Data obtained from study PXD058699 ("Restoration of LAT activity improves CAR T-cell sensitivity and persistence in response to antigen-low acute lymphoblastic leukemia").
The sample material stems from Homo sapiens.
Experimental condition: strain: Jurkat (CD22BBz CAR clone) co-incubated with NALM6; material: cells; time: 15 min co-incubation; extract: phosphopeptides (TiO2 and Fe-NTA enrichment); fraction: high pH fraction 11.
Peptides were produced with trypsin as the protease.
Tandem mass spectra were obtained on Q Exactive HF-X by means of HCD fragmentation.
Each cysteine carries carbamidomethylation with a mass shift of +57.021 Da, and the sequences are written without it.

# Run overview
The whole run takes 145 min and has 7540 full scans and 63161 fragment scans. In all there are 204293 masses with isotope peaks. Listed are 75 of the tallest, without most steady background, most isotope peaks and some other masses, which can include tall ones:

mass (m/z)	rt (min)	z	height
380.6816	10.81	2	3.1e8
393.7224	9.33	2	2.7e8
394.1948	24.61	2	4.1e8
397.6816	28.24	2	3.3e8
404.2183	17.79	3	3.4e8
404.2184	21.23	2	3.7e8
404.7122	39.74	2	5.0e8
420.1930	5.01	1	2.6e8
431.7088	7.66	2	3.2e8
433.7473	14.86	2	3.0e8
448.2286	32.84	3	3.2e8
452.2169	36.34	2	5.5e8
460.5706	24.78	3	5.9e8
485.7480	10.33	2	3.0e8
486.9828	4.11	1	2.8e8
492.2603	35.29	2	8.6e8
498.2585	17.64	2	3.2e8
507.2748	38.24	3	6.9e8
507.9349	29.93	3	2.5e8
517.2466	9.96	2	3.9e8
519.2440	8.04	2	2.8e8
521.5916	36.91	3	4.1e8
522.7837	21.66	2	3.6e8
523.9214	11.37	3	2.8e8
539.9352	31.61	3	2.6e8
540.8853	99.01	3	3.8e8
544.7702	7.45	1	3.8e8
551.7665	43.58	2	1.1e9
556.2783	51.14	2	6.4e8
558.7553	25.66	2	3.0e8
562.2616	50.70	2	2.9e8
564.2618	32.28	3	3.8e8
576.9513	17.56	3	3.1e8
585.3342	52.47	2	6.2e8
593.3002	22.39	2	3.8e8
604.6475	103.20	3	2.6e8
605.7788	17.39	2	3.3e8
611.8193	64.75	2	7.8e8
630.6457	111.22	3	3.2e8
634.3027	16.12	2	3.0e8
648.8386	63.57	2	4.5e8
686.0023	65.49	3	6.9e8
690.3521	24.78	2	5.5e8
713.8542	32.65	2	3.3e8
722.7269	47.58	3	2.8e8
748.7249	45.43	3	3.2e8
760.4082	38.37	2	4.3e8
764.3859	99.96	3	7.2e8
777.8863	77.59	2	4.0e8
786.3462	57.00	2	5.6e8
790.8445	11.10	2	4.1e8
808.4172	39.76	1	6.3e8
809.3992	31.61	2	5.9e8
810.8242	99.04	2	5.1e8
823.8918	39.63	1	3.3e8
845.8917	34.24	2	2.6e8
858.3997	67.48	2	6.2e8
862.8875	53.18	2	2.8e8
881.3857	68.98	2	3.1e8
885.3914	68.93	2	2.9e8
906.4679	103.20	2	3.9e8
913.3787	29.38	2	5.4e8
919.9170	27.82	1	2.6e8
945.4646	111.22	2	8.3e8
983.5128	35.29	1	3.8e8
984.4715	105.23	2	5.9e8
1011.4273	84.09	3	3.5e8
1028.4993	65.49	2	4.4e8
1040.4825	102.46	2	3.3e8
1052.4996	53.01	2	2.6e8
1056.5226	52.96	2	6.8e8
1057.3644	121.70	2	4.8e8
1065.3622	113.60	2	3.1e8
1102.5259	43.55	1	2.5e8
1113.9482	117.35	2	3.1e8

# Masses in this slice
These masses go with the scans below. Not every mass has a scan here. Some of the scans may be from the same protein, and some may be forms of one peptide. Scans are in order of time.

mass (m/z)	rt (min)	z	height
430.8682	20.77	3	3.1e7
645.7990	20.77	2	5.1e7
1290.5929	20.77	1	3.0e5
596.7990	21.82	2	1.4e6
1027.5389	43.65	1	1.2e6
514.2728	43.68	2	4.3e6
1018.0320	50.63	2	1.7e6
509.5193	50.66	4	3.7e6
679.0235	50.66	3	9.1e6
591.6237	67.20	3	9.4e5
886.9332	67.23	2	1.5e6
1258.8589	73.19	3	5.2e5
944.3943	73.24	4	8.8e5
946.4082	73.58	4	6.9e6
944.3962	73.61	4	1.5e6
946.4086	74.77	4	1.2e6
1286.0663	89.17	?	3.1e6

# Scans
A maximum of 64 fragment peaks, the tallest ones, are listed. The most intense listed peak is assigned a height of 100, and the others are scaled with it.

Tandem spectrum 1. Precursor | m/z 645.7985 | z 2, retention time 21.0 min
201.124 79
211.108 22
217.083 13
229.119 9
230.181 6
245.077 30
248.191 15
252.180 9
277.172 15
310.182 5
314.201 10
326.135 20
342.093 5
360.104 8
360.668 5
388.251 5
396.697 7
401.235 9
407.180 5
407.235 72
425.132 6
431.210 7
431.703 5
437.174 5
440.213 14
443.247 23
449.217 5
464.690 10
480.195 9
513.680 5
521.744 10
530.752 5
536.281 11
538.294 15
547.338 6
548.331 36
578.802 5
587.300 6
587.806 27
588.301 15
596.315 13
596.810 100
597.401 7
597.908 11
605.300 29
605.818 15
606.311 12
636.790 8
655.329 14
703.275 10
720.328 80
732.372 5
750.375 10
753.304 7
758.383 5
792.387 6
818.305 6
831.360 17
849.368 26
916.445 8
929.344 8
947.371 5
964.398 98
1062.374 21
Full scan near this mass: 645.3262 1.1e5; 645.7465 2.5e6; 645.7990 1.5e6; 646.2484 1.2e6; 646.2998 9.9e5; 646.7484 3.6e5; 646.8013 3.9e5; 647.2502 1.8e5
Sequence: R(+6.02)NPS(+79.97)PDHSYK(+4.03) (prob. 0.99)
Source protein: U2 small nuclear ribonucleoprotein auxiliary factor 35 kDa subunit-related protein 2 (ZRSR2, Q15696)
Fragment matches:
201.124 79 none
211.108 22 none
217.083 13 none
229.119 9 none
230.181 6 none
245.077 30 none
248.191 15 none
252.180 9 none
277.172 15 b2
310.182 5 none
314.201 10 y2
326.135 20 none
342.093 5 none
360.104 8 none
360.668 5 none
388.251 5 none
396.697 7 b7-98(2+)
401.235 9 y3
407.180 5 none
407.235 72 none
425.132 6 none
431.210 7 none
431.703 5 none
437.174 5 b7-17(2+)
440.213 14 b8-98(2+)
443.247 23 b4-98
449.217 5 none
464.690 10 none
480.195 9 b8-18(2+)
513.680 5 none
521.744 10 b9-98(2+)
530.752 5 none
536.281 11 none
538.294 15 y4
547.338 6 none
548.331 36 none
578.802 5 none
587.300 6 none
587.806 27 none
588.301 15 none
596.315 13 none
596.810 100 p-98(2+)
597.401 7 none
597.908 11 none
605.300 29 none
605.818 15 none
606.311 12 none
636.790 8 p-18(2+)
655.329 14 b6-98
703.275 10 none
720.328 80 none
732.372 5 none
750.375 10 y6
753.304 7 b6
758.383 5 none
792.387 6 b7-98
818.305 6 none
831.360 17 none
849.368 26 none
916.445 8 y8-98
929.344 8 none
947.371 5 none
964.398 98 none
1062.374 21 none

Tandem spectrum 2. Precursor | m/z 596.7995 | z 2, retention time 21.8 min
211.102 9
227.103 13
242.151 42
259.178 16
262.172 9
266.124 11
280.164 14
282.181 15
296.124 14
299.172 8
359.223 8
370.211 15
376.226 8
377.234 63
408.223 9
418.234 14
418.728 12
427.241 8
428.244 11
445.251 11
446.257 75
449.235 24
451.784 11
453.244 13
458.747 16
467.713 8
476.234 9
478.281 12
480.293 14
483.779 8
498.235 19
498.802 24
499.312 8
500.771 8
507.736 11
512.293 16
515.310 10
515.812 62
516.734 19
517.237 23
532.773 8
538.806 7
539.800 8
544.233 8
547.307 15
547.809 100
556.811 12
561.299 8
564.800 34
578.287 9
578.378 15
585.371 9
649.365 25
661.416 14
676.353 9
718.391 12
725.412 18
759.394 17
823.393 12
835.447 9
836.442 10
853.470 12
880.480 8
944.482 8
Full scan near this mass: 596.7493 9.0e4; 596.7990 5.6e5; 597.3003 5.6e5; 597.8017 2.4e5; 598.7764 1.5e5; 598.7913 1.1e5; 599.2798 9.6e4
Sequence: AGLQM(+15.99)K(+4.03)S(+79.97)PEK(+4.03) (prob. 0.99)
Source protein: Pygopus homolog 2 (PYGO2, Q9BRQ0)
Fragment matches:
211.102 9 none
227.103 13 internal PE
242.151 42 b3
259.178 16 none
262.172 9 y2-18
266.124 11 none
280.164 14 internal M(+15.99)K(+4.03)
282.181 15 none
296.124 14 none
299.172 8 internal GLQ
359.223 8 y3-18
370.211 15 b4
376.226 8 none
377.234 63 y3
408.223 9 b8-98(2+)
418.234 14 none
418.728 12 none
427.241 8 y7-98(2+)
428.244 11 none
445.251 11 none
446.257 75 y4-98
449.235 24 none
451.784 11 none
453.244 13 b5-64
458.747 16 none
467.713 8 y7-17(2+)
476.234 9 y7(2+)
478.281 12 none
480.293 14 none
483.779 8 y8-98(2+)
498.235 19 none
498.802 24 none
499.312 8 none
500.771 8 y8-64(2+)
507.736 11 none
512.293 16 y9-98(2+)
515.310 10 none
515.812 62 none
516.734 19 none
517.237 23 none
532.773 8 y8(2+)
538.806 7 none
539.800 8 none
544.233 8 y4
547.307 15 none
547.809 100 p-98(2+)
556.811 12 none
561.299 8 none
564.800 34 p-64(2+)
578.287 9 none
578.378 15 y5-98
585.371 9 b6-64
649.365 25 b6
661.416 14 none
676.353 9 y5
718.391 12 b7-98
725.412 18 y6-98
759.394 17 y6-64
823.393 12 y6
835.447 9 none
836.442 10 none
853.470 12 y7-98
880.480 8 none
944.482 8 b9-98

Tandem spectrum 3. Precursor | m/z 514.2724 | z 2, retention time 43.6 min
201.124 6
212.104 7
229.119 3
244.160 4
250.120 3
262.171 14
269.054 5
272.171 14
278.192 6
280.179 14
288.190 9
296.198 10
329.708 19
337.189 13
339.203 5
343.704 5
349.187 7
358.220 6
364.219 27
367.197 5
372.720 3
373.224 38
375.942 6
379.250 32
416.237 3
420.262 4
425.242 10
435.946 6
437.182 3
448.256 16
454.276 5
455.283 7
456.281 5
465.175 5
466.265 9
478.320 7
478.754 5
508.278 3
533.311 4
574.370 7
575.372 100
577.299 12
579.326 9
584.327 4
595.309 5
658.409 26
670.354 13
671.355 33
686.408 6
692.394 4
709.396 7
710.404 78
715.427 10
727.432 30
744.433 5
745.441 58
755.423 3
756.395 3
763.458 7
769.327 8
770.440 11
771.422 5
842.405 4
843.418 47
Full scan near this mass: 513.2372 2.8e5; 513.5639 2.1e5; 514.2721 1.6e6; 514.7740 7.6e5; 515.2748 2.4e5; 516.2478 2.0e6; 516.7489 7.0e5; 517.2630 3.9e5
Sequence: ALST(+79.97)PVVEK(+4.03) (prob. 0.99)
Source protein: Transcription initiation factor IIE subunit beta (GTF2E2, P29084)
Fragment matches:
201.124 6 internal LS
212.104 7 none
229.119 3 internal VE
244.160 4 none
250.120 3 none
262.171 14 y2-18
269.054 5 internal ST(+79.97)
272.171 14 none
278.192 6 none
280.179 14 y2
288.190 9 y5(2+)
296.198 10 internal PVV
329.708 19 y6-98(2+)
337.189 13 none
339.203 5 none
343.704 5 none
349.187 7 none
358.220 6 none
364.219 27 none
367.197 5 none
372.720 3 none
373.224 38 y7-98(2+)
375.942 6 none
379.250 32 y3
416.237 3 none
420.262 4 none
425.242 10 internal PVVE
435.946 6 none
437.182 3 none
448.256 16 none
454.276 5 none
455.283 7 none
456.281 5 none
465.175 5 internal ST(+79.97)PV
466.265 9 none
478.320 7 y4
478.754 5 y8(2+)
508.278 3 none
533.311 4 none
574.370 7 none
575.372 100 y5
577.299 12 none
579.326 9 none
584.327 4 none
595.309 5 none
658.409 26 y6-98
670.354 13 none
671.355 33 none
686.408 6 none
692.394 4 none
709.396 7 none
710.404 78 none
715.427 10 none
727.432 30 none
744.433 5 none
745.441 58 y7-98
755.423 3 none
756.395 3 none
763.458 7 none
769.327 8 none
770.440 11 none
771.422 5 none
842.405 4 none
843.418 47 y7

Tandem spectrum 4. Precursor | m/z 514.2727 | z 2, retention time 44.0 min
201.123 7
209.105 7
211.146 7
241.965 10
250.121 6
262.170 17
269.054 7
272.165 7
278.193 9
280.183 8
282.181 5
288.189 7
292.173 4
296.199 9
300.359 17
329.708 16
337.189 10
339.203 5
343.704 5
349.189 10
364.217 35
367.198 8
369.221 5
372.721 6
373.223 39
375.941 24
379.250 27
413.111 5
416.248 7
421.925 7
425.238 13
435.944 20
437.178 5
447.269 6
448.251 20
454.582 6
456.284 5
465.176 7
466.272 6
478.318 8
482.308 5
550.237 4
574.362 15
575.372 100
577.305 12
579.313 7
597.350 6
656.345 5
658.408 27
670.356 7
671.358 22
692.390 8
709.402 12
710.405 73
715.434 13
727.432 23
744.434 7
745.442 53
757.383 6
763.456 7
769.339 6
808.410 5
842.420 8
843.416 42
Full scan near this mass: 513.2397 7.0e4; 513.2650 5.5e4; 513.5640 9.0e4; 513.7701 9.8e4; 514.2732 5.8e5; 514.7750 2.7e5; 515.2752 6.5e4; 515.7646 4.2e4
The same precursor as scan 3 and at about the same time. Recurring here: scan 3's y2, y3, y4, y5, y5(2+) and y7.
Sequence: ALST(+79.97)PVVEK(+4.03) (prob. 0.98)
Source protein: Transcription initiation factor IIE subunit beta (GTF2E2, P29084)
Fragment matches:
201.123 7 none
209.105 7 none
211.146 7 none
241.965 10 none
250.121 6 none
262.170 17 y2-18
269.054 7 none
272.165 7 b3
278.193 9 none
280.183 8 y2
282.181 5 none
288.189 7 y5(2+)
292.173 4 none
296.199 9 internal PVV
300.359 17 none
329.708 16 y6-98(2+)
337.189 10 none
339.203 5 none
343.704 5 none
349.189 10 none
364.217 35 none
367.198 8 none
369.221 5 none
372.721 6 none
373.223 39 y7-98(2+)
375.941 24 none
379.250 27 y3
413.111 5 none
416.248 7 none
421.925 7 none
425.238 13 internal PVVE
435.944 20 none
437.178 5 none
447.269 6 none
448.251 20 none
454.582 6 none
456.284 5 none
465.176 7 internal ST(+79.97)PV
466.272 6 none
478.318 8 y4
482.308 5 none
550.237 4 b5
574.362 15 none
575.372 100 y5
577.305 12 none
579.313 7 none
597.350 6 none
656.345 5 none
658.408 27 y6-98
670.356 7 none
671.358 22 none
692.390 8 none
709.402 12 none
710.405 73 none
715.434 13 none
727.432 23 none
744.434 7 none
745.442 53 y7-98
757.383 6 none
763.456 7 none
769.339 6 none
808.410 5 none
842.420 8 none
843.416 42 y7

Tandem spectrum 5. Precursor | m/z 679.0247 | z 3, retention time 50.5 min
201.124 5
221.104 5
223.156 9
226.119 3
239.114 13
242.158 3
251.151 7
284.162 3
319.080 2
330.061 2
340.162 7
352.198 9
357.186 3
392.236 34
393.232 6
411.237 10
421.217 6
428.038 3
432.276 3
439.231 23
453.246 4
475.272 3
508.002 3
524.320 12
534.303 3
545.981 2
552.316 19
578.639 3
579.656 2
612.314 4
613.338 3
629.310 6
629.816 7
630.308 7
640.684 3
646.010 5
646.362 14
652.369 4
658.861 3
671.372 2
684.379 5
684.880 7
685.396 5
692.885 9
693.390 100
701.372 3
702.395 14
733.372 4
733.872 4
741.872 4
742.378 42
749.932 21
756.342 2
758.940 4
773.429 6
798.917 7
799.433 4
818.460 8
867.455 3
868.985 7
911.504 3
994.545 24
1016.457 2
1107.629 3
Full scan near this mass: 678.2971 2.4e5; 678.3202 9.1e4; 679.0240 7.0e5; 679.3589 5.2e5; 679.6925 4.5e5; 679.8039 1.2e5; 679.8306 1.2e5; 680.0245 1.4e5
Sequence: VTTHIPQTPVR(+6.02)PET(+79.97)PNR(+6.02) (prob. 0.90); else VTTHIPQT(+79.97)PVR(+6.02)PETPNR(+6.02) (prob. 0.10)
Source protein: Transcription initiation factor TFIID subunit 3 (TAF3, Q5VWG9)
Fragment matches, assuming the first:
201.124 5 b2
221.104 5 internal TH-18
223.156 9 internal HI-28
226.119 3 internal PQ
239.114 13 internal TH
242.158 3 none
251.151 7 internal HI
284.162 3 b3-18
319.080 2 none
330.061 2 none
340.162 7 internal TTH
352.198 9 internal THI
357.186 3 none
392.236 34 y3
393.232 6 none
411.237 10 a4
421.217 6 b4-18
428.038 3 none
432.276 3 none
439.231 23 b4
453.246 4 internal TTHI
475.272 3 y4-98
508.002 3 none
524.320 12 a5
534.303 3 b5-18
545.981 2 none
552.316 19 b5
578.639 3 y14(3+)
579.656 2 none
612.314 4 none
613.338 3 none
629.310 6 none
629.816 7 y10(2+)
630.308 7 none
640.684 3 none
646.010 5 none
646.362 14 p-98(3+)
652.369 4 none
658.861 3 none
671.372 2 none
684.379 5 none
684.880 7 none
685.396 5 none
692.885 9 none
693.390 100 y12-98(2+)
701.372 3 y6-98
702.395 14 none
733.372 4 y12-18(2+)
733.872 4 y12-17(2+)
741.872 4 none
742.378 42 y12(2+)
749.932 21 y13-98(2+)
756.342 2 none
758.940 4 none
773.429 6 b14-98(2+)
798.917 7 y13(2+)
799.433 4 none
818.460 8 y14-98(2+)
867.455 3 y14(2+)
868.985 7 y15-98(2+)
911.504 3 none
994.545 24 none
1016.457 2 none
1107.629 3 none

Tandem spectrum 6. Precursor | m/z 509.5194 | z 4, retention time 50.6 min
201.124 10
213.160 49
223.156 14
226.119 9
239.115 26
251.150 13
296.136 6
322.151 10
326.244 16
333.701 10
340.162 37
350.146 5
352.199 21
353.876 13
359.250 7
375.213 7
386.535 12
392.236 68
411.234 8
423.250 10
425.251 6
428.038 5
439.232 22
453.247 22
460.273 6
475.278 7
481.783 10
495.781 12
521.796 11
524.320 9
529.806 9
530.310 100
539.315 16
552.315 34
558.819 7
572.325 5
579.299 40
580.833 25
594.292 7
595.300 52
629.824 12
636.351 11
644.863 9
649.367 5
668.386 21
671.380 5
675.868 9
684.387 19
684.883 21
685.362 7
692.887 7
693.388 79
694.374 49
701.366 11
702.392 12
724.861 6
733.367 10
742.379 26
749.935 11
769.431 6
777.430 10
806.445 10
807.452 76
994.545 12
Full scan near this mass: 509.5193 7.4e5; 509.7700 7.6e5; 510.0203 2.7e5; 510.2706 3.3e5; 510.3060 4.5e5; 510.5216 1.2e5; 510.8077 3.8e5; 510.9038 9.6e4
The same neutral mass as scan 5, in a different charge state and at about the same time. The peaks in common include that scan's b2, b4, b5, y3, y10(2+) and y12(2+).
Sequence: VTTHIPQTPVR(+6.02)PET(+79.97)PNR(+6.02) (prob. 0.99)
Source protein: Transcription initiation factor TFIID subunit 3 (TAF3, Q5VWG9)
Fragment matches:
201.124 10 b2
213.160 49 none
223.156 14 internal HI-28
226.119 9 internal PQ
239.115 26 internal TH
251.150 13 internal HI
296.136 6 none
322.151 10 internal TTH-18
326.244 16 none
333.701 10 none
340.162 37 internal TTH
350.146 5 none
352.199 21 internal THI
353.876 13 none
359.250 7 internal PVR(+6.02)
375.213 7 y3-17
386.535 12 y9(3+)
392.236 68 y3
411.234 8 a4
423.250 10 none
425.251 6 none
428.038 5 none
439.232 22 b4
453.247 22 internal TTHI
460.273 6 none
475.278 7 y4-98
481.783 10 y8-98(2+)
495.781 12 none
521.796 11 none
524.320 9 a5
529.806 9 none
530.310 100 y9-98(2+)
539.315 16 none
552.315 34 b5
558.819 7 none
572.325 5 none
579.299 40 y9(2+)
580.833 25 y10-98(2+)
594.292 7 none
595.300 52 none
629.824 12 y10(2+)
636.351 11 none
644.863 9 y11-98(2+)
649.367 5 b6
668.386 21 none
671.380 5 none
675.868 9 none
684.387 19 none
684.883 21 none
685.362 7 none
692.887 7 none
693.388 79 y12-98(2+)
694.374 49 none
701.366 11 y6-98
702.392 12 none
724.861 6 none
733.367 10 y12-18(2+)
742.379 26 y12(2+)
749.935 11 y13-98(2+)
769.431 6 none
777.430 10 b7
806.445 10 none
807.452 76 none
994.545 12 none

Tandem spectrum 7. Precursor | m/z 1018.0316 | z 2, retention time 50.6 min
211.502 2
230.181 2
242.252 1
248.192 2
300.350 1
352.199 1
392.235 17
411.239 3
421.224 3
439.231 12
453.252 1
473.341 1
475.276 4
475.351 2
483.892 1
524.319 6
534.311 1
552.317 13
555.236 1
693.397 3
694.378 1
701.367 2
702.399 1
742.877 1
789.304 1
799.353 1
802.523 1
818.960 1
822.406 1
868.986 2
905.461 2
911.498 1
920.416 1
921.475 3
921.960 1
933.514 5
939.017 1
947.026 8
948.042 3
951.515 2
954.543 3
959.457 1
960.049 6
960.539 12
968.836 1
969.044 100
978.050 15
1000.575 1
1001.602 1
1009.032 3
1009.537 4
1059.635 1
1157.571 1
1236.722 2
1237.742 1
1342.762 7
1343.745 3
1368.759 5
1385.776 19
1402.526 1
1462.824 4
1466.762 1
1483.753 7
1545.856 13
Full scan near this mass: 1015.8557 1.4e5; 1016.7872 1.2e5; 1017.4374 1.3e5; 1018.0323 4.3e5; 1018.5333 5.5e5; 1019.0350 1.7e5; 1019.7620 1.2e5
Same neutral mass as scan 6, in a different charge state and at about the same time. Shared peaks include scan 6's b4, b5 and y3.
Sequence: VTTHIPQTPVR(+6.02)PET(+79.97)PNR(+6.02) (prob. 0.85); else another sequence or form (prob. 0.15)
Source protein: Transcription initiation factor TFIID subunit 3 (TAF3, Q5VWG9)
Fragment matches:
211.502 2 none
230.181 2 none
242.252 1 none
248.192 2 none
300.350 1 none
352.199 1 internal THI
392.235 17 y3
411.239 3 a4
421.224 3 b4-18
439.231 12 b4
453.252 1 none
473.341 1 none
475.276 4 y4-98
475.351 2 none
483.892 1 none
524.319 6 a5
534.311 1 b5-18
552.317 13 b5
555.236 1 y4-18
693.397 3 y12-98(2+)
694.378 1 none
701.367 2 y6-98
702.399 1 none
742.877 1 none
789.304 1 none
799.353 1 y6
802.523 1 none
818.960 1 none
822.406 1 b14(2+)
868.986 2 y15-98(2+)
905.461 2 none
911.498 1 none
920.416 1 none
921.475 3 none
921.960 1 none
933.514 5 none
939.017 1 none
947.026 8 none
948.042 3 none
951.515 2 none
954.543 3 none
959.457 1 none
960.049 6 none
960.539 12 none
968.836 1 none
969.044 100 p-98(2+)
978.050 15 none
1000.575 1 none
1001.602 1 none
1009.032 3 p-18(2+)
1009.537 4 p-18(2+) iso1
1059.635 1 none
1157.571 1 y9
1236.722 2 b11
1237.742 1 none
1342.762 7 none
1343.745 3 none
1368.759 5 none
1385.776 19 y12-98
1402.526 1 none
1462.824 4 b13
1466.762 1 none
1483.753 7 y12
1545.856 13 b14-98

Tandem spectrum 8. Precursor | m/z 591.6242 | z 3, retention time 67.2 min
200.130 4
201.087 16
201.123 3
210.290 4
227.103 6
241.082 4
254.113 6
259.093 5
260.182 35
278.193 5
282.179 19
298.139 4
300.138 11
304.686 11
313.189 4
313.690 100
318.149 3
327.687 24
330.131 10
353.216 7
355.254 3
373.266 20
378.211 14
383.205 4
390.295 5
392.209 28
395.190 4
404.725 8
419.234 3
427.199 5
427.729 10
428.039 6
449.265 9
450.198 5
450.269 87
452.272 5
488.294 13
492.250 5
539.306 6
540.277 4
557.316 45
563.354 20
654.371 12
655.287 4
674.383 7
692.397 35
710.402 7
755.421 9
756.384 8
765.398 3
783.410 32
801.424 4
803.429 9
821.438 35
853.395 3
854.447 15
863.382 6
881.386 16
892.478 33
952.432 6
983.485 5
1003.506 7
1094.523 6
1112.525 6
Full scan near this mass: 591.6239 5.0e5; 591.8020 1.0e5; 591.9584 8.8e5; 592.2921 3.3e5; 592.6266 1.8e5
Sequence: R(+6.02)PLDS(+79.97)PEAEELPAMK(+4.03) (prob. 0.99)
Source protein: Transcription initiation factor TFIID subunit 3 (TAF3, Q5VWG9)
Fragment matches:
200.130 4 none
201.087 16 internal EA
201.123 3 none
210.290 4 none
227.103 6 internal PE
241.082 4 internal EE-18
254.113 6 none
259.093 5 internal EE
260.182 35 b2
278.193 5 none
282.179 19 y2
298.139 4 internal PEA
300.138 11 internal PAM
304.686 11 none
313.189 4 none
313.690 100 none
318.149 3 none
327.687 24 b6-98(2+)
330.131 10 internal EAE
353.216 7 y3
355.254 3 b3-18
373.266 20 b3
378.211 14 none
383.205 4 none
390.295 5 none
392.209 28 b7-98(2+)
395.190 4 none
404.725 8 none
419.234 3 none
427.199 5 none
427.729 10 b8-98(2+)
428.039 6 none
449.265 9 none
450.198 5 none
450.269 87 y4
452.272 5 none
488.294 13 b4
492.250 5 b9-98(2+)
539.306 6 none
540.277 4 none
557.316 45 b5-98
563.354 20 y5
654.371 12 b6-98
655.287 4 b5
674.383 7 y6-18
692.397 35 y6
710.402 7 none
755.421 9 none
756.384 8 none
765.398 3 none
783.410 32 b7-98
801.424 4 none
803.429 9 y7-18
821.438 35 y7
853.395 3 a7
854.447 15 b8-98
863.382 6 b7-18
881.386 16 b7
892.478 33 y8
952.432 6 b8
983.485 5 b9-98
1003.506 7 y9-18
1094.523 6 none
1112.525 6 b10-98

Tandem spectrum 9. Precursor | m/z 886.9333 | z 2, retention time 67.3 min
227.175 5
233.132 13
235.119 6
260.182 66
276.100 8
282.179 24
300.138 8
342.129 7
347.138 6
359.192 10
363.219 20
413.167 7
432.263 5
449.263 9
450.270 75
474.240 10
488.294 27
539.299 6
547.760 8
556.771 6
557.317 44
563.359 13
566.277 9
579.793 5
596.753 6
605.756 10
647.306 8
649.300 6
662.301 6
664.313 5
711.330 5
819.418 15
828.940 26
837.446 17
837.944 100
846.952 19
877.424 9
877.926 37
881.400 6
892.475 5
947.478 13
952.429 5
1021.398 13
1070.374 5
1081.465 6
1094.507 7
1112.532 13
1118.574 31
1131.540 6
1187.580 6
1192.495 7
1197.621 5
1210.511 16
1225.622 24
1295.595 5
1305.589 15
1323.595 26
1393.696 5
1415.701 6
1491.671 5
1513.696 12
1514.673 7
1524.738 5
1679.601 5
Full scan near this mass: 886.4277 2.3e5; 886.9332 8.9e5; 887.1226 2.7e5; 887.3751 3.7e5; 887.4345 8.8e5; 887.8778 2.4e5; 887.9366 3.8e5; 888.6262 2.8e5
The same neutral mass as scan 8, at another charge and at about the same time. Shared peaks include scan 8's b2, b4, b8, y2, y4, y5 and y8.
Sequence: R(+6.02)PLDS(+79.97)PEAEELPAMK(+4.03) (prob. 0.99)
Source protein: Transcription initiation factor TFIID subunit 3 (TAF3, Q5VWG9)
Fragment matches:
227.175 5 none
233.132 13 none
235.119 6 none
260.182 66 b2
276.100 8 none
282.179 24 y2
300.138 8 internal PAM
342.129 7 none
347.138 6 none
359.192 10 none
363.219 20 none
413.167 7 none
432.263 5 none
449.263 9 none
450.270 75 y4
474.240 10 none
488.294 27 b4
539.299 6 none
547.760 8 none
556.771 6 b10-98(2+)
557.317 44 b5-98
563.359 13 y5
566.277 9 none
579.793 5 none
596.753 6 b10-18(2+)
605.756 10 b10(2+)
647.306 8 none
649.300 6 none
662.301 6 b11(2+)
664.313 5 none
711.330 5 none
819.418 15 none
828.940 26 none
837.446 17 none
837.944 100 p-98(2+)
846.952 19 none
877.424 9 none
877.926 37 p-18(2+)
881.400 6 none
892.475 5 y8
947.478 13 none
952.429 5 b8
1021.398 13 none
1070.374 5 none
1081.465 6 b9
1094.507 7 none
1112.532 13 b10-98
1118.574 31 y10
1131.540 6 none
1187.580 6 none
1192.495 7 b10-18
1197.621 5 none
1210.511 16 b10
1225.622 24 b11-98
1295.595 5 a11
1305.589 15 b11-18
1323.595 26 b11
1393.696 5 b13-98
1415.701 6 y13-98
1491.671 5 b13
1513.696 12 y13
1514.673 7 none
1524.738 5 b14-98
1679.601 5 none

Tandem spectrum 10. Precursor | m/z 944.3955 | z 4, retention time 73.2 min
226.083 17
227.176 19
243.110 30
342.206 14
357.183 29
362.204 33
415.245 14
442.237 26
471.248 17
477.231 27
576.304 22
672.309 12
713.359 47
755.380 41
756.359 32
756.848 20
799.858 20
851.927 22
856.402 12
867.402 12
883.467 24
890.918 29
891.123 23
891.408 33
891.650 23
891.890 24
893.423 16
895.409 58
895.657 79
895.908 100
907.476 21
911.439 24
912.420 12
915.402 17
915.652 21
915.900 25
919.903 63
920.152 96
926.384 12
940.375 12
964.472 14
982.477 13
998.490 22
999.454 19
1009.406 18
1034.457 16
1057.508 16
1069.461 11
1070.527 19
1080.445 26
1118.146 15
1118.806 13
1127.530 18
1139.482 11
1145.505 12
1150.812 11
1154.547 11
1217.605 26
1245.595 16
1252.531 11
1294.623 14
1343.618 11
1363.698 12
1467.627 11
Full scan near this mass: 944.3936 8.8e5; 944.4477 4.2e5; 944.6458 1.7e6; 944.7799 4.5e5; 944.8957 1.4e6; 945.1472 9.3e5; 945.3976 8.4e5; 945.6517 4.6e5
Sequence: ILDELDKDDSTHESLS(+79.97)QES(+79.97)ESEEDGIHVDSQK (prob. 0.85); else another sequence or form (prob. 0.15)
Source protein: RNA polymerase II-associated protein 3 (RPAP3, Q9H6T3)
Fragment matches:
226.083 17 none
227.176 19 b2
243.110 30 none
342.206 14 b3
357.183 29 y6(2+)
362.204 33 y3
415.245 14 none
442.237 26 y8(2+)
471.248 17 b4
477.231 27 y4
576.304 22 y5
672.309 12 y12(2+)
713.359 47 y6
755.380 41 none
756.359 32 b13(2+)
756.848 20 none
799.858 20 b14(2+)
851.927 22 none
856.402 12 b15(2+)
867.402 12 none
883.467 24 y8
890.918 29 b16-98(2+)
891.123 23 none
891.408 33 none
891.650 23 none
891.890 24 none
893.423 16 none
895.409 58 none
895.657 79 none
895.908 100 none
907.476 21 none
911.439 24 none
912.420 12 none
915.402 17 none
915.652 21 none
915.900 25 none
919.903 63 p-98(4+)
920.152 96 p-98(4+) iso1
926.384 12 none
940.375 12 y16-17(2+)
964.472 14 none
982.477 13 none
998.490 22 y9
999.454 19 none
1009.406 18 none
1034.457 16 none
1057.508 16 b9
1069.461 11 none
1070.527 19 none
1080.445 26 none
1118.146 15 none
1118.806 13 none
1127.530 18 y10
1139.482 11 none
1145.505 12 none
1150.812 11 none
1154.547 11 none
1217.605 26 none
1245.595 16 b11
1252.531 11 none
1294.623 14 none
1343.618 11 y12
1363.698 12 none
1467.627 11 none

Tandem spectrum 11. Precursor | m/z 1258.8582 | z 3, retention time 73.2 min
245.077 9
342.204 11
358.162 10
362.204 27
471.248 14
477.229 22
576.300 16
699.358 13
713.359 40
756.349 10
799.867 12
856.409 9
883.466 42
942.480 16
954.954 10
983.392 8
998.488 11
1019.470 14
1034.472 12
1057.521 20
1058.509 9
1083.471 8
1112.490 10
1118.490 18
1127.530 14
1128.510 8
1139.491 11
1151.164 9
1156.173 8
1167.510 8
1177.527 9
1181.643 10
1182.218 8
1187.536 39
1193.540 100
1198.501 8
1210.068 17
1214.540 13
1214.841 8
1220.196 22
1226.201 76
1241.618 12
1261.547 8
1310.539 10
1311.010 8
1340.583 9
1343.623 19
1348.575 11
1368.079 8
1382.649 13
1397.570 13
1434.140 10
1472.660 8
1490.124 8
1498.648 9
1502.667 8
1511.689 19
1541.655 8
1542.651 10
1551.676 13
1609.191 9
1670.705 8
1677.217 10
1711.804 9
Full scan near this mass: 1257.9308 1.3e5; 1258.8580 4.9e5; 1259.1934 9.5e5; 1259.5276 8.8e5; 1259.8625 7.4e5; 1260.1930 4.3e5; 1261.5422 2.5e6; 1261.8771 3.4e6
Same neutral mass as scan 10, in a different charge state and at about the same time. Recurring here: scan 10's y3, y4, y5, y6, y8, y9, y10 and y12.
Sequence: ILDELDKDDSTHESLS(+79.97)QES(+79.97)ESEEDGIHVDSQK (prob. 0.95)
Source protein: RNA polymerase II-associated protein 3 (RPAP3, Q9H6T3)
Fragment matches:
245.077 9 internal DE
342.204 11 b3
358.162 10 internal LDE
362.204 27 y3
471.248 14 b4
477.229 22 y4
576.300 16 y5
699.358 13 b6
713.359 40 y6
756.349 10 b13(2+)
799.867 12 b14(2+)
856.409 9 b15(2+)
883.466 42 y8
942.480 16 b8
954.954 10 b17-98(2+)
983.392 8 y17-98(2+)
998.488 11 y9
1019.470 14 b18-98(2+)
1034.472 12 none
1057.521 20 none
1058.509 9 none
1083.471 8 none
1112.490 10 none
1118.490 18 none
1127.530 14 y10
1128.510 8 none
1139.491 11 none
1151.164 9 none
1156.173 8 none
1167.510 8 none
1177.527 9 none
1181.643 10 none
1182.218 8 none
1187.536 39 none
1193.540 100 none
1198.501 8 none
1210.068 17 none
1214.540 13 none
1214.841 8 none
1220.196 22 none
1226.201 76 p-98(3+)
1241.618 12 none
1261.547 8 none
1310.539 10 y23-98(2+)
1311.010 8 none
1340.583 9 none
1343.623 19 y12
1348.575 11 none
1368.079 8 none
1382.649 13 b12
1397.570 13 b24-98(2+)
1434.140 10 none
1472.660 8 y13
1490.124 8 none
1498.648 9 none
1502.667 8 none
1511.689 19 b13
1541.655 8 none
1542.651 10 none
1551.676 13 none
1609.191 9 none
1670.705 8 y15-98
1677.217 10 none
1711.804 9 b15

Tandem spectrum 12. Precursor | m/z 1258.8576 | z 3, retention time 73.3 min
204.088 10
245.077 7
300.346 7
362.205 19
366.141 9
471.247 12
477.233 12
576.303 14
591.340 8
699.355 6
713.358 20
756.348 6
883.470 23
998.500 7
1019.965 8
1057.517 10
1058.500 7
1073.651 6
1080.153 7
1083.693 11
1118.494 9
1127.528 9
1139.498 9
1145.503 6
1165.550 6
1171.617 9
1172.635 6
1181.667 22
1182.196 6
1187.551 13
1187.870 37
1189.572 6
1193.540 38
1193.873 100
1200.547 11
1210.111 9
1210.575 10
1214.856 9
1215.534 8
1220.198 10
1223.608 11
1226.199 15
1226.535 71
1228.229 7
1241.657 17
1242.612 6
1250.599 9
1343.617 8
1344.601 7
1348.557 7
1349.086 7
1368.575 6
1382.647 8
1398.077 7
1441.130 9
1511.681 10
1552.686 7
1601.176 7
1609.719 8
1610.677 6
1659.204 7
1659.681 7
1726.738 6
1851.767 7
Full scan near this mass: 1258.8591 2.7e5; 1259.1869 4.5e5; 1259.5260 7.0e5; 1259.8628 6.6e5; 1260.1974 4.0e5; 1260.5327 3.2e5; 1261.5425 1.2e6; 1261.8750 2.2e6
Sequence: ILDELDKDDSTHESLS(+79.97)QES(+79.97)ESEEDGIHVDSQK (prob. 0.45); else ILDELDKDDSTHES(+79.97)LSQES(+79.97)ESEEDGIHVDSQK (prob. 0.20); else ILDELDKDDSTHES(+79.97)LS(+79.97)QESESEEDGIHVDSQK (prob. 0.15); else another sequence or form (prob. 0.20)
Source protein: RNA polymerase II-associated protein 3 (RPAP3, Q9H6T3), if the peptide is right
Fragment matches, assuming the first:
204.088 10 none
245.077 7 none
300.346 7 none
362.205 19 y3
366.141 9 none
471.247 12 b4
477.233 12 y4
576.303 14 y5
591.340 8 none
699.355 6 b6
713.358 20 y6
756.348 6 b13(2+)
883.470 23 y8
998.500 7 y9
1019.965 8 none
1057.517 10 b9
1058.500 7 none
1073.651 6 none
1080.153 7 none
1083.693 11 none
1118.494 9 none
1127.528 9 y10
1139.498 9 none
1145.503 6 none
1165.550 6 none
1171.617 9 none
1172.635 6 none
1181.667 22 none
1182.196 6 none
1187.551 13 none
1187.870 37 none
1189.572 6 none
1193.540 38 none
1193.873 100 none
1200.547 11 none
1210.111 9 none
1210.575 10 none
1214.856 9 none
1215.534 8 none
1220.198 10 none
1223.608 11 none
1226.199 15 p-98(3+)
1226.535 71 none
1228.229 7 none
1241.657 17 none
1242.612 6 none
1250.599 9 none
1343.617 8 y12
1344.601 7 none
1348.557 7 none
1349.086 7 none
1368.575 6 none
1382.647 8 b12
1398.077 7 none
1441.130 9 none
1511.681 10 b13
1552.686 7 none
1601.176 7 none
1609.719 8 none
1610.677 6 none
1659.204 7 none
1659.681 7 none
1726.738 6 none
1851.767 7 none

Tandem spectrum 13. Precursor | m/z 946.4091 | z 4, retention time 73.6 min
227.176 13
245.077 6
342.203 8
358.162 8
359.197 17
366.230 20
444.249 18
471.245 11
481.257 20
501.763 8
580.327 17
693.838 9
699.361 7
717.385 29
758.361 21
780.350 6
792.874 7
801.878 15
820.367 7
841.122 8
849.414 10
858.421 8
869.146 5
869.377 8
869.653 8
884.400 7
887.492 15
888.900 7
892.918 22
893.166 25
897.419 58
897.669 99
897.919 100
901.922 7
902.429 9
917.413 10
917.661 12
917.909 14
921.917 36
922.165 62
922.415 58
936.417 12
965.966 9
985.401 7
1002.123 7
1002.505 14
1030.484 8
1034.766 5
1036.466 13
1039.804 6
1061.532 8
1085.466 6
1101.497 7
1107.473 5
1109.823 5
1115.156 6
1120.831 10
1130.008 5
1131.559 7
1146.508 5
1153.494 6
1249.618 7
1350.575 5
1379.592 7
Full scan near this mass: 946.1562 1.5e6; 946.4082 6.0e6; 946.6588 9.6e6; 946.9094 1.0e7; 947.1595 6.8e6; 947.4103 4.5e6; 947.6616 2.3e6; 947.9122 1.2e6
Against scan 10, this peptide measures about 8.05 Da heavier. Recurring here: that scan's b2, b3 and b4.
Sequence: ILDELDK(+4.03)DDSTHESLSQES(+79.97)ES(+79.97)EEDGIHVDSQK(+4.03) (prob. 0.85); else ILDELDK(+4.03)DDSTHESLS(+79.97)QES(+79.97)ESEEDGIHVDSQK(+4.03) (prob. 0.05); else ILDELDK(+4.03)DDSTHESLS(+79.97)QESES(+79.97)EEDGIHVDSQK(+4.03) (prob. 0.05)
Source protein: RNA polymerase II-associated protein 3 (RPAP3, Q9H6T3)
Fragment matches, assuming the first:
227.176 13 b2
245.077 6 none
342.203 8 b3
358.162 8 internal LDE
359.197 17 y6(2+)
366.230 20 y3
444.249 18 y8(2+)
471.245 11 b4
481.257 20 y4
501.763 8 y9(2+)
580.327 17 y5
693.838 9 b12(2+)
699.361 7 b6
717.385 29 y6
758.361 21 b13(2+)
780.350 6 none
792.874 7 b14-18(2+)
801.878 15 b14(2+)
820.367 7 none
841.122 8 none
849.414 10 b15-18(2+)
858.421 8 b15(2+)
869.146 5 none
869.377 8 none
869.653 8 none
884.400 7 none
887.492 15 y8
888.900 7 none
892.918 22 none
893.166 25 none
897.419 58 none
897.669 99 none
897.919 100 none
901.922 7 none
902.429 9 none
917.413 10 none
917.661 12 none
917.909 14 none
921.917 36 p-98(4+)
922.165 62 p-98(4+) iso1
922.415 58 p-98(4+) iso2
936.417 12 none
965.966 9 b17(2+)
985.401 7 y17-98(2+)
1002.123 7 none
1002.505 14 none
1030.484 8 b18(2+)
1034.766 5 none
1036.466 13 none
1039.804 6 none
1061.532 8 b9
1085.466 6 y19-98(2+)
1101.497 7 none
1107.473 5 none
1109.823 5 none
1115.156 6 none
1120.831 10 none
1130.008 5 none
1131.559 7 y10
1146.508 5 none
1153.494 6 none
1249.618 7 b11
1350.575 5 none
1379.592 7 none

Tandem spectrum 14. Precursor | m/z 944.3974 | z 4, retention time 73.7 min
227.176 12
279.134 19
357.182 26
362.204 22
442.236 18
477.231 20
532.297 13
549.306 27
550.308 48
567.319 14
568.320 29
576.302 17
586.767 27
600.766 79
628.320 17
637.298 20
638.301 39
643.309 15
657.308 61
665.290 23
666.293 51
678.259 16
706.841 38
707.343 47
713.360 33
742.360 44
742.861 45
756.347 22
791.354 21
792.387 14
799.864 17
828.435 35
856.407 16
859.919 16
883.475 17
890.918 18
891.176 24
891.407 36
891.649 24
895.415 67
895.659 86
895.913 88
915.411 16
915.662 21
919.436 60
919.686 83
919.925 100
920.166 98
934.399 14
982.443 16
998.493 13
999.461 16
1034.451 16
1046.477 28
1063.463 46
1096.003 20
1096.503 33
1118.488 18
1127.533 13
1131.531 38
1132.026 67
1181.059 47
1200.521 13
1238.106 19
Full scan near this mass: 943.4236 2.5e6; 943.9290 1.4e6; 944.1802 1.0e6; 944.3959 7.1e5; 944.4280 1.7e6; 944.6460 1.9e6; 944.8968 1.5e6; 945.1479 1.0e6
Sequence: ILDELDKDDSTHESLS(+79.97)QES(+79.97)ESEEDGIHVDSQK (prob. 0.45); else ILDELDKDDSTHESLS(+79.97)QESES(+79.97)EEDGIHVDSQK (prob. 0.30); else ILDELDKDDSTHESLSQES(+79.97)ES(+79.97)EEDGIHVDSQK (prob. 0.15); else another sequence or form (prob. 0.10)
Source protein: RNA polymerase II-associated protein 3 (RPAP3, Q9H6T3)
Fragment matches, assuming the first:
227.176 12 b2
279.134 19 none
357.182 26 y6(2+)
362.204 22 y3
442.236 18 y8(2+)
477.231 20 y4
532.297 13 none
549.306 27 none
550.308 48 none
567.319 14 none
568.320 29 none
576.302 17 y5
586.767 27 none
600.766 79 none
628.320 17 none
637.298 20 none
638.301 39 none
643.309 15 none
657.308 61 none
665.290 23 none
666.293 51 none
678.259 16 none
706.841 38 none
707.343 47 none
713.360 33 y6
742.360 44 none
742.861 45 none
756.347 22 b13(2+)
791.354 21 b14-17(2+)
792.387 14 none
799.864 17 b14(2+)
828.435 35 none
856.407 16 b15(2+)
859.919 16 none
883.475 17 none
890.918 18 b16-98(2+)
891.176 24 none
891.407 36 none
891.649 24 none
895.415 67 none
895.659 86 none
895.913 88 none
915.411 16 none
915.662 21 none
919.436 60 none
919.686 83 none
919.925 100 none
920.166 98 none
934.399 14 none
982.443 16 none
998.493 13 y9
999.461 16 none
1034.451 16 none
1046.477 28 none
1063.463 46 none
1096.003 20 none
1096.503 33 none
1118.488 18 none
1127.533 13 y10
1131.531 38 none
1132.026 67 none
1181.059 47 none
1200.521 13 none
1238.106 19 none

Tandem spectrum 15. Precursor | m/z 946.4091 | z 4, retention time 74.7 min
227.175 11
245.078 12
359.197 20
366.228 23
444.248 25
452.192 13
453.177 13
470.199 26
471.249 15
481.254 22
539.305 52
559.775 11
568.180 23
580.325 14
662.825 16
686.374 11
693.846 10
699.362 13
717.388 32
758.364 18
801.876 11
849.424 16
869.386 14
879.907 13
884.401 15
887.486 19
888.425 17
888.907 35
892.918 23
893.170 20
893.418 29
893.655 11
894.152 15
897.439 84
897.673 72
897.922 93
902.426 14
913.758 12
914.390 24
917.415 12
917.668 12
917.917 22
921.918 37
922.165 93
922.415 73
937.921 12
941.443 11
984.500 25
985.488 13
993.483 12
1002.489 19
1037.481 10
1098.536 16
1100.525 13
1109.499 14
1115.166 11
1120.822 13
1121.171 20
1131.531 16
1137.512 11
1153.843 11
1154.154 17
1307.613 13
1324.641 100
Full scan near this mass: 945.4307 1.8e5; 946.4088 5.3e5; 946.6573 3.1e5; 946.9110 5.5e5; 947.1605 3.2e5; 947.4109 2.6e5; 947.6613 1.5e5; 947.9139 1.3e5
Sequence: ILDELDK(+4.03)DDSTHESLS(+79.97)QES(+79.97)ESEEDGIHVDSQK(+4.03) (prob. 0.30); else ILDELDK(+4.03)DDSTHESLS(+79.97)QESES(+79.97)EEDGIHVDSQK(+4.03) (prob. 0.30); else ILDELDK(+4.03)DDSTHESLSQES(+79.97)ES(+79.97)EEDGIHVDSQK(+4.03) (prob. 0.20); else another sequence or form (prob. 0.20)
Source protein: RNA polymerase II-associated protein 3 (RPAP3, Q9H6T3), if the peptide is right
Fragment matches, assuming the first:
227.175 11 b2
245.078 12 none
359.197 20 y6(2+)
366.228 23 y3
444.248 25 y8(2+)
452.192 13 none
453.177 13 none
470.199 26 none
471.249 15 b4
481.254 22 y4
539.305 52 none
559.775 11 none
568.180 23 none
580.325 14 y5
662.825 16 none
686.374 11 none
693.846 10 b12(2+)
699.362 13 b6
717.388 32 y6
758.364 18 b13(2+)
801.876 11 b14(2+)
849.424 16 b15-18(2+)
869.386 14 none
879.907 13 none
884.401 15 none
887.486 19 y8
888.425 17 none
888.907 35 none
892.918 23 b16-98(2+)
893.170 20 none
893.418 29 b16-98(2+) iso1
893.655 11 none
894.152 15 none
897.439 84 none
897.673 72 none
897.922 93 none
902.426 14 none
913.758 12 none
914.390 24 none
917.415 12 none
917.668 12 none
917.917 22 none
921.918 37 p-98(4+)
922.165 93 p-98(4+) iso1
922.415 73 p-98(4+) iso2
937.921 12 none
941.443 11 none
984.500 25 y9-18
985.488 13 y9-17
993.483 12 none
1002.489 19 none
1037.481 10 none
1098.536 16 none
1100.525 13 none
1109.499 14 none
1115.166 11 none
1120.822 13 none
1121.171 20 none
1131.531 16 b10-17
1137.512 11 none
1153.843 11 none
1154.154 17 none
1307.613 13 none
1324.641 100 none

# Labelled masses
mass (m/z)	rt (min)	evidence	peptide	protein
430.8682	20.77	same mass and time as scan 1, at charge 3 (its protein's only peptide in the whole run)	R(+6.02)NPS(+79.97)PDHSYK(+4.03)	ZRSR2 (rests on one peptide)
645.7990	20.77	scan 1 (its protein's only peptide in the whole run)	R(+6.02)NPS(+79.97)PDHSYK(+4.03)	ZRSR2 (rests on one peptide)
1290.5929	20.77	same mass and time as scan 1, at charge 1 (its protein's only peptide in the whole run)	R(+6.02)NPS(+79.97)PDHSYK(+4.03)	ZRSR2 (rests on one peptide)
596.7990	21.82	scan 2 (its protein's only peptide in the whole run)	AGLQM(+15.99)K(+4.03)S(+79.97)PEK(+4.03)	PYGO2 (rests on one peptide)
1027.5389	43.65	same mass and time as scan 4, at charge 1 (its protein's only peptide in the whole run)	ALST(+79.97)PVVEK(+4.03)	GTF2E2 (rests on one peptide)
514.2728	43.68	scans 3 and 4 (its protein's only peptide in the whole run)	ALST(+79.97)PVVEK(+4.03)	GTF2E2 (rests on one peptide)
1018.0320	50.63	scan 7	VTTHIPQTPVR(+6.02)PET(+79.97)PNR(+6.02)	TAF3
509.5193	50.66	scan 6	VTTHIPQTPVR(+6.02)PET(+79.97)PNR(+6.02)	TAF3
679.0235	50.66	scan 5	VTTHIPQTPVR(+6.02)PET(+79.97)PNR(+6.02) (site uncertain)	TAF3
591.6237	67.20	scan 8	R(+6.02)PLDS(+79.97)PEAEELPAMK(+4.03)	TAF3
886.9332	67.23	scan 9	R(+6.02)PLDS(+79.97)PEAEELPAMK(+4.03)	TAF3
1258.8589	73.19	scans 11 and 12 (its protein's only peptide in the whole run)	ILDELDKDDSTHESLS(+79.97)QES(+79.97)ESEEDGIHVDSQK	RPAP3 (rests on one peptide)
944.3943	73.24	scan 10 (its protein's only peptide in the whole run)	ILDELDKDDSTHESLS(+79.97)QES(+79.97)ESEEDGIHVDSQK	RPAP3 (rests on one peptide)
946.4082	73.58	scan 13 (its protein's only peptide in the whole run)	ILDELDK(+4.03)DDSTHESLSQES(+79.97)ES(+79.97)EEDGIHVDSQK(+4.03) (site uncertain)	RPAP3 (rests on one peptide)
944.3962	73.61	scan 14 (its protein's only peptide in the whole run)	ILDELDKDDSTHESLS(+79.97)QES(+79.97)ESEEDGIHVDSQK (site uncertain)	RPAP3 (rests on one peptide)
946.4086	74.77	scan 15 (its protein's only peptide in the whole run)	ILDELDK(+4.03)DDSTHESLS(+79.97)QES(+79.97)ESEEDGIHVDSQK(+4.03) (only a guess)	RPAP3, if the peptide is right (rests on one peptide)
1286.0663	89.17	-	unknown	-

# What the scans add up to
- Scans 5, 6, 7, 8 and 9: 2 peptides of Transcription initiation factor TFIID subunit 3 (TAF3, Q5VWG9). These scans cover residues 179-193 and 326-342 of its 929 residues.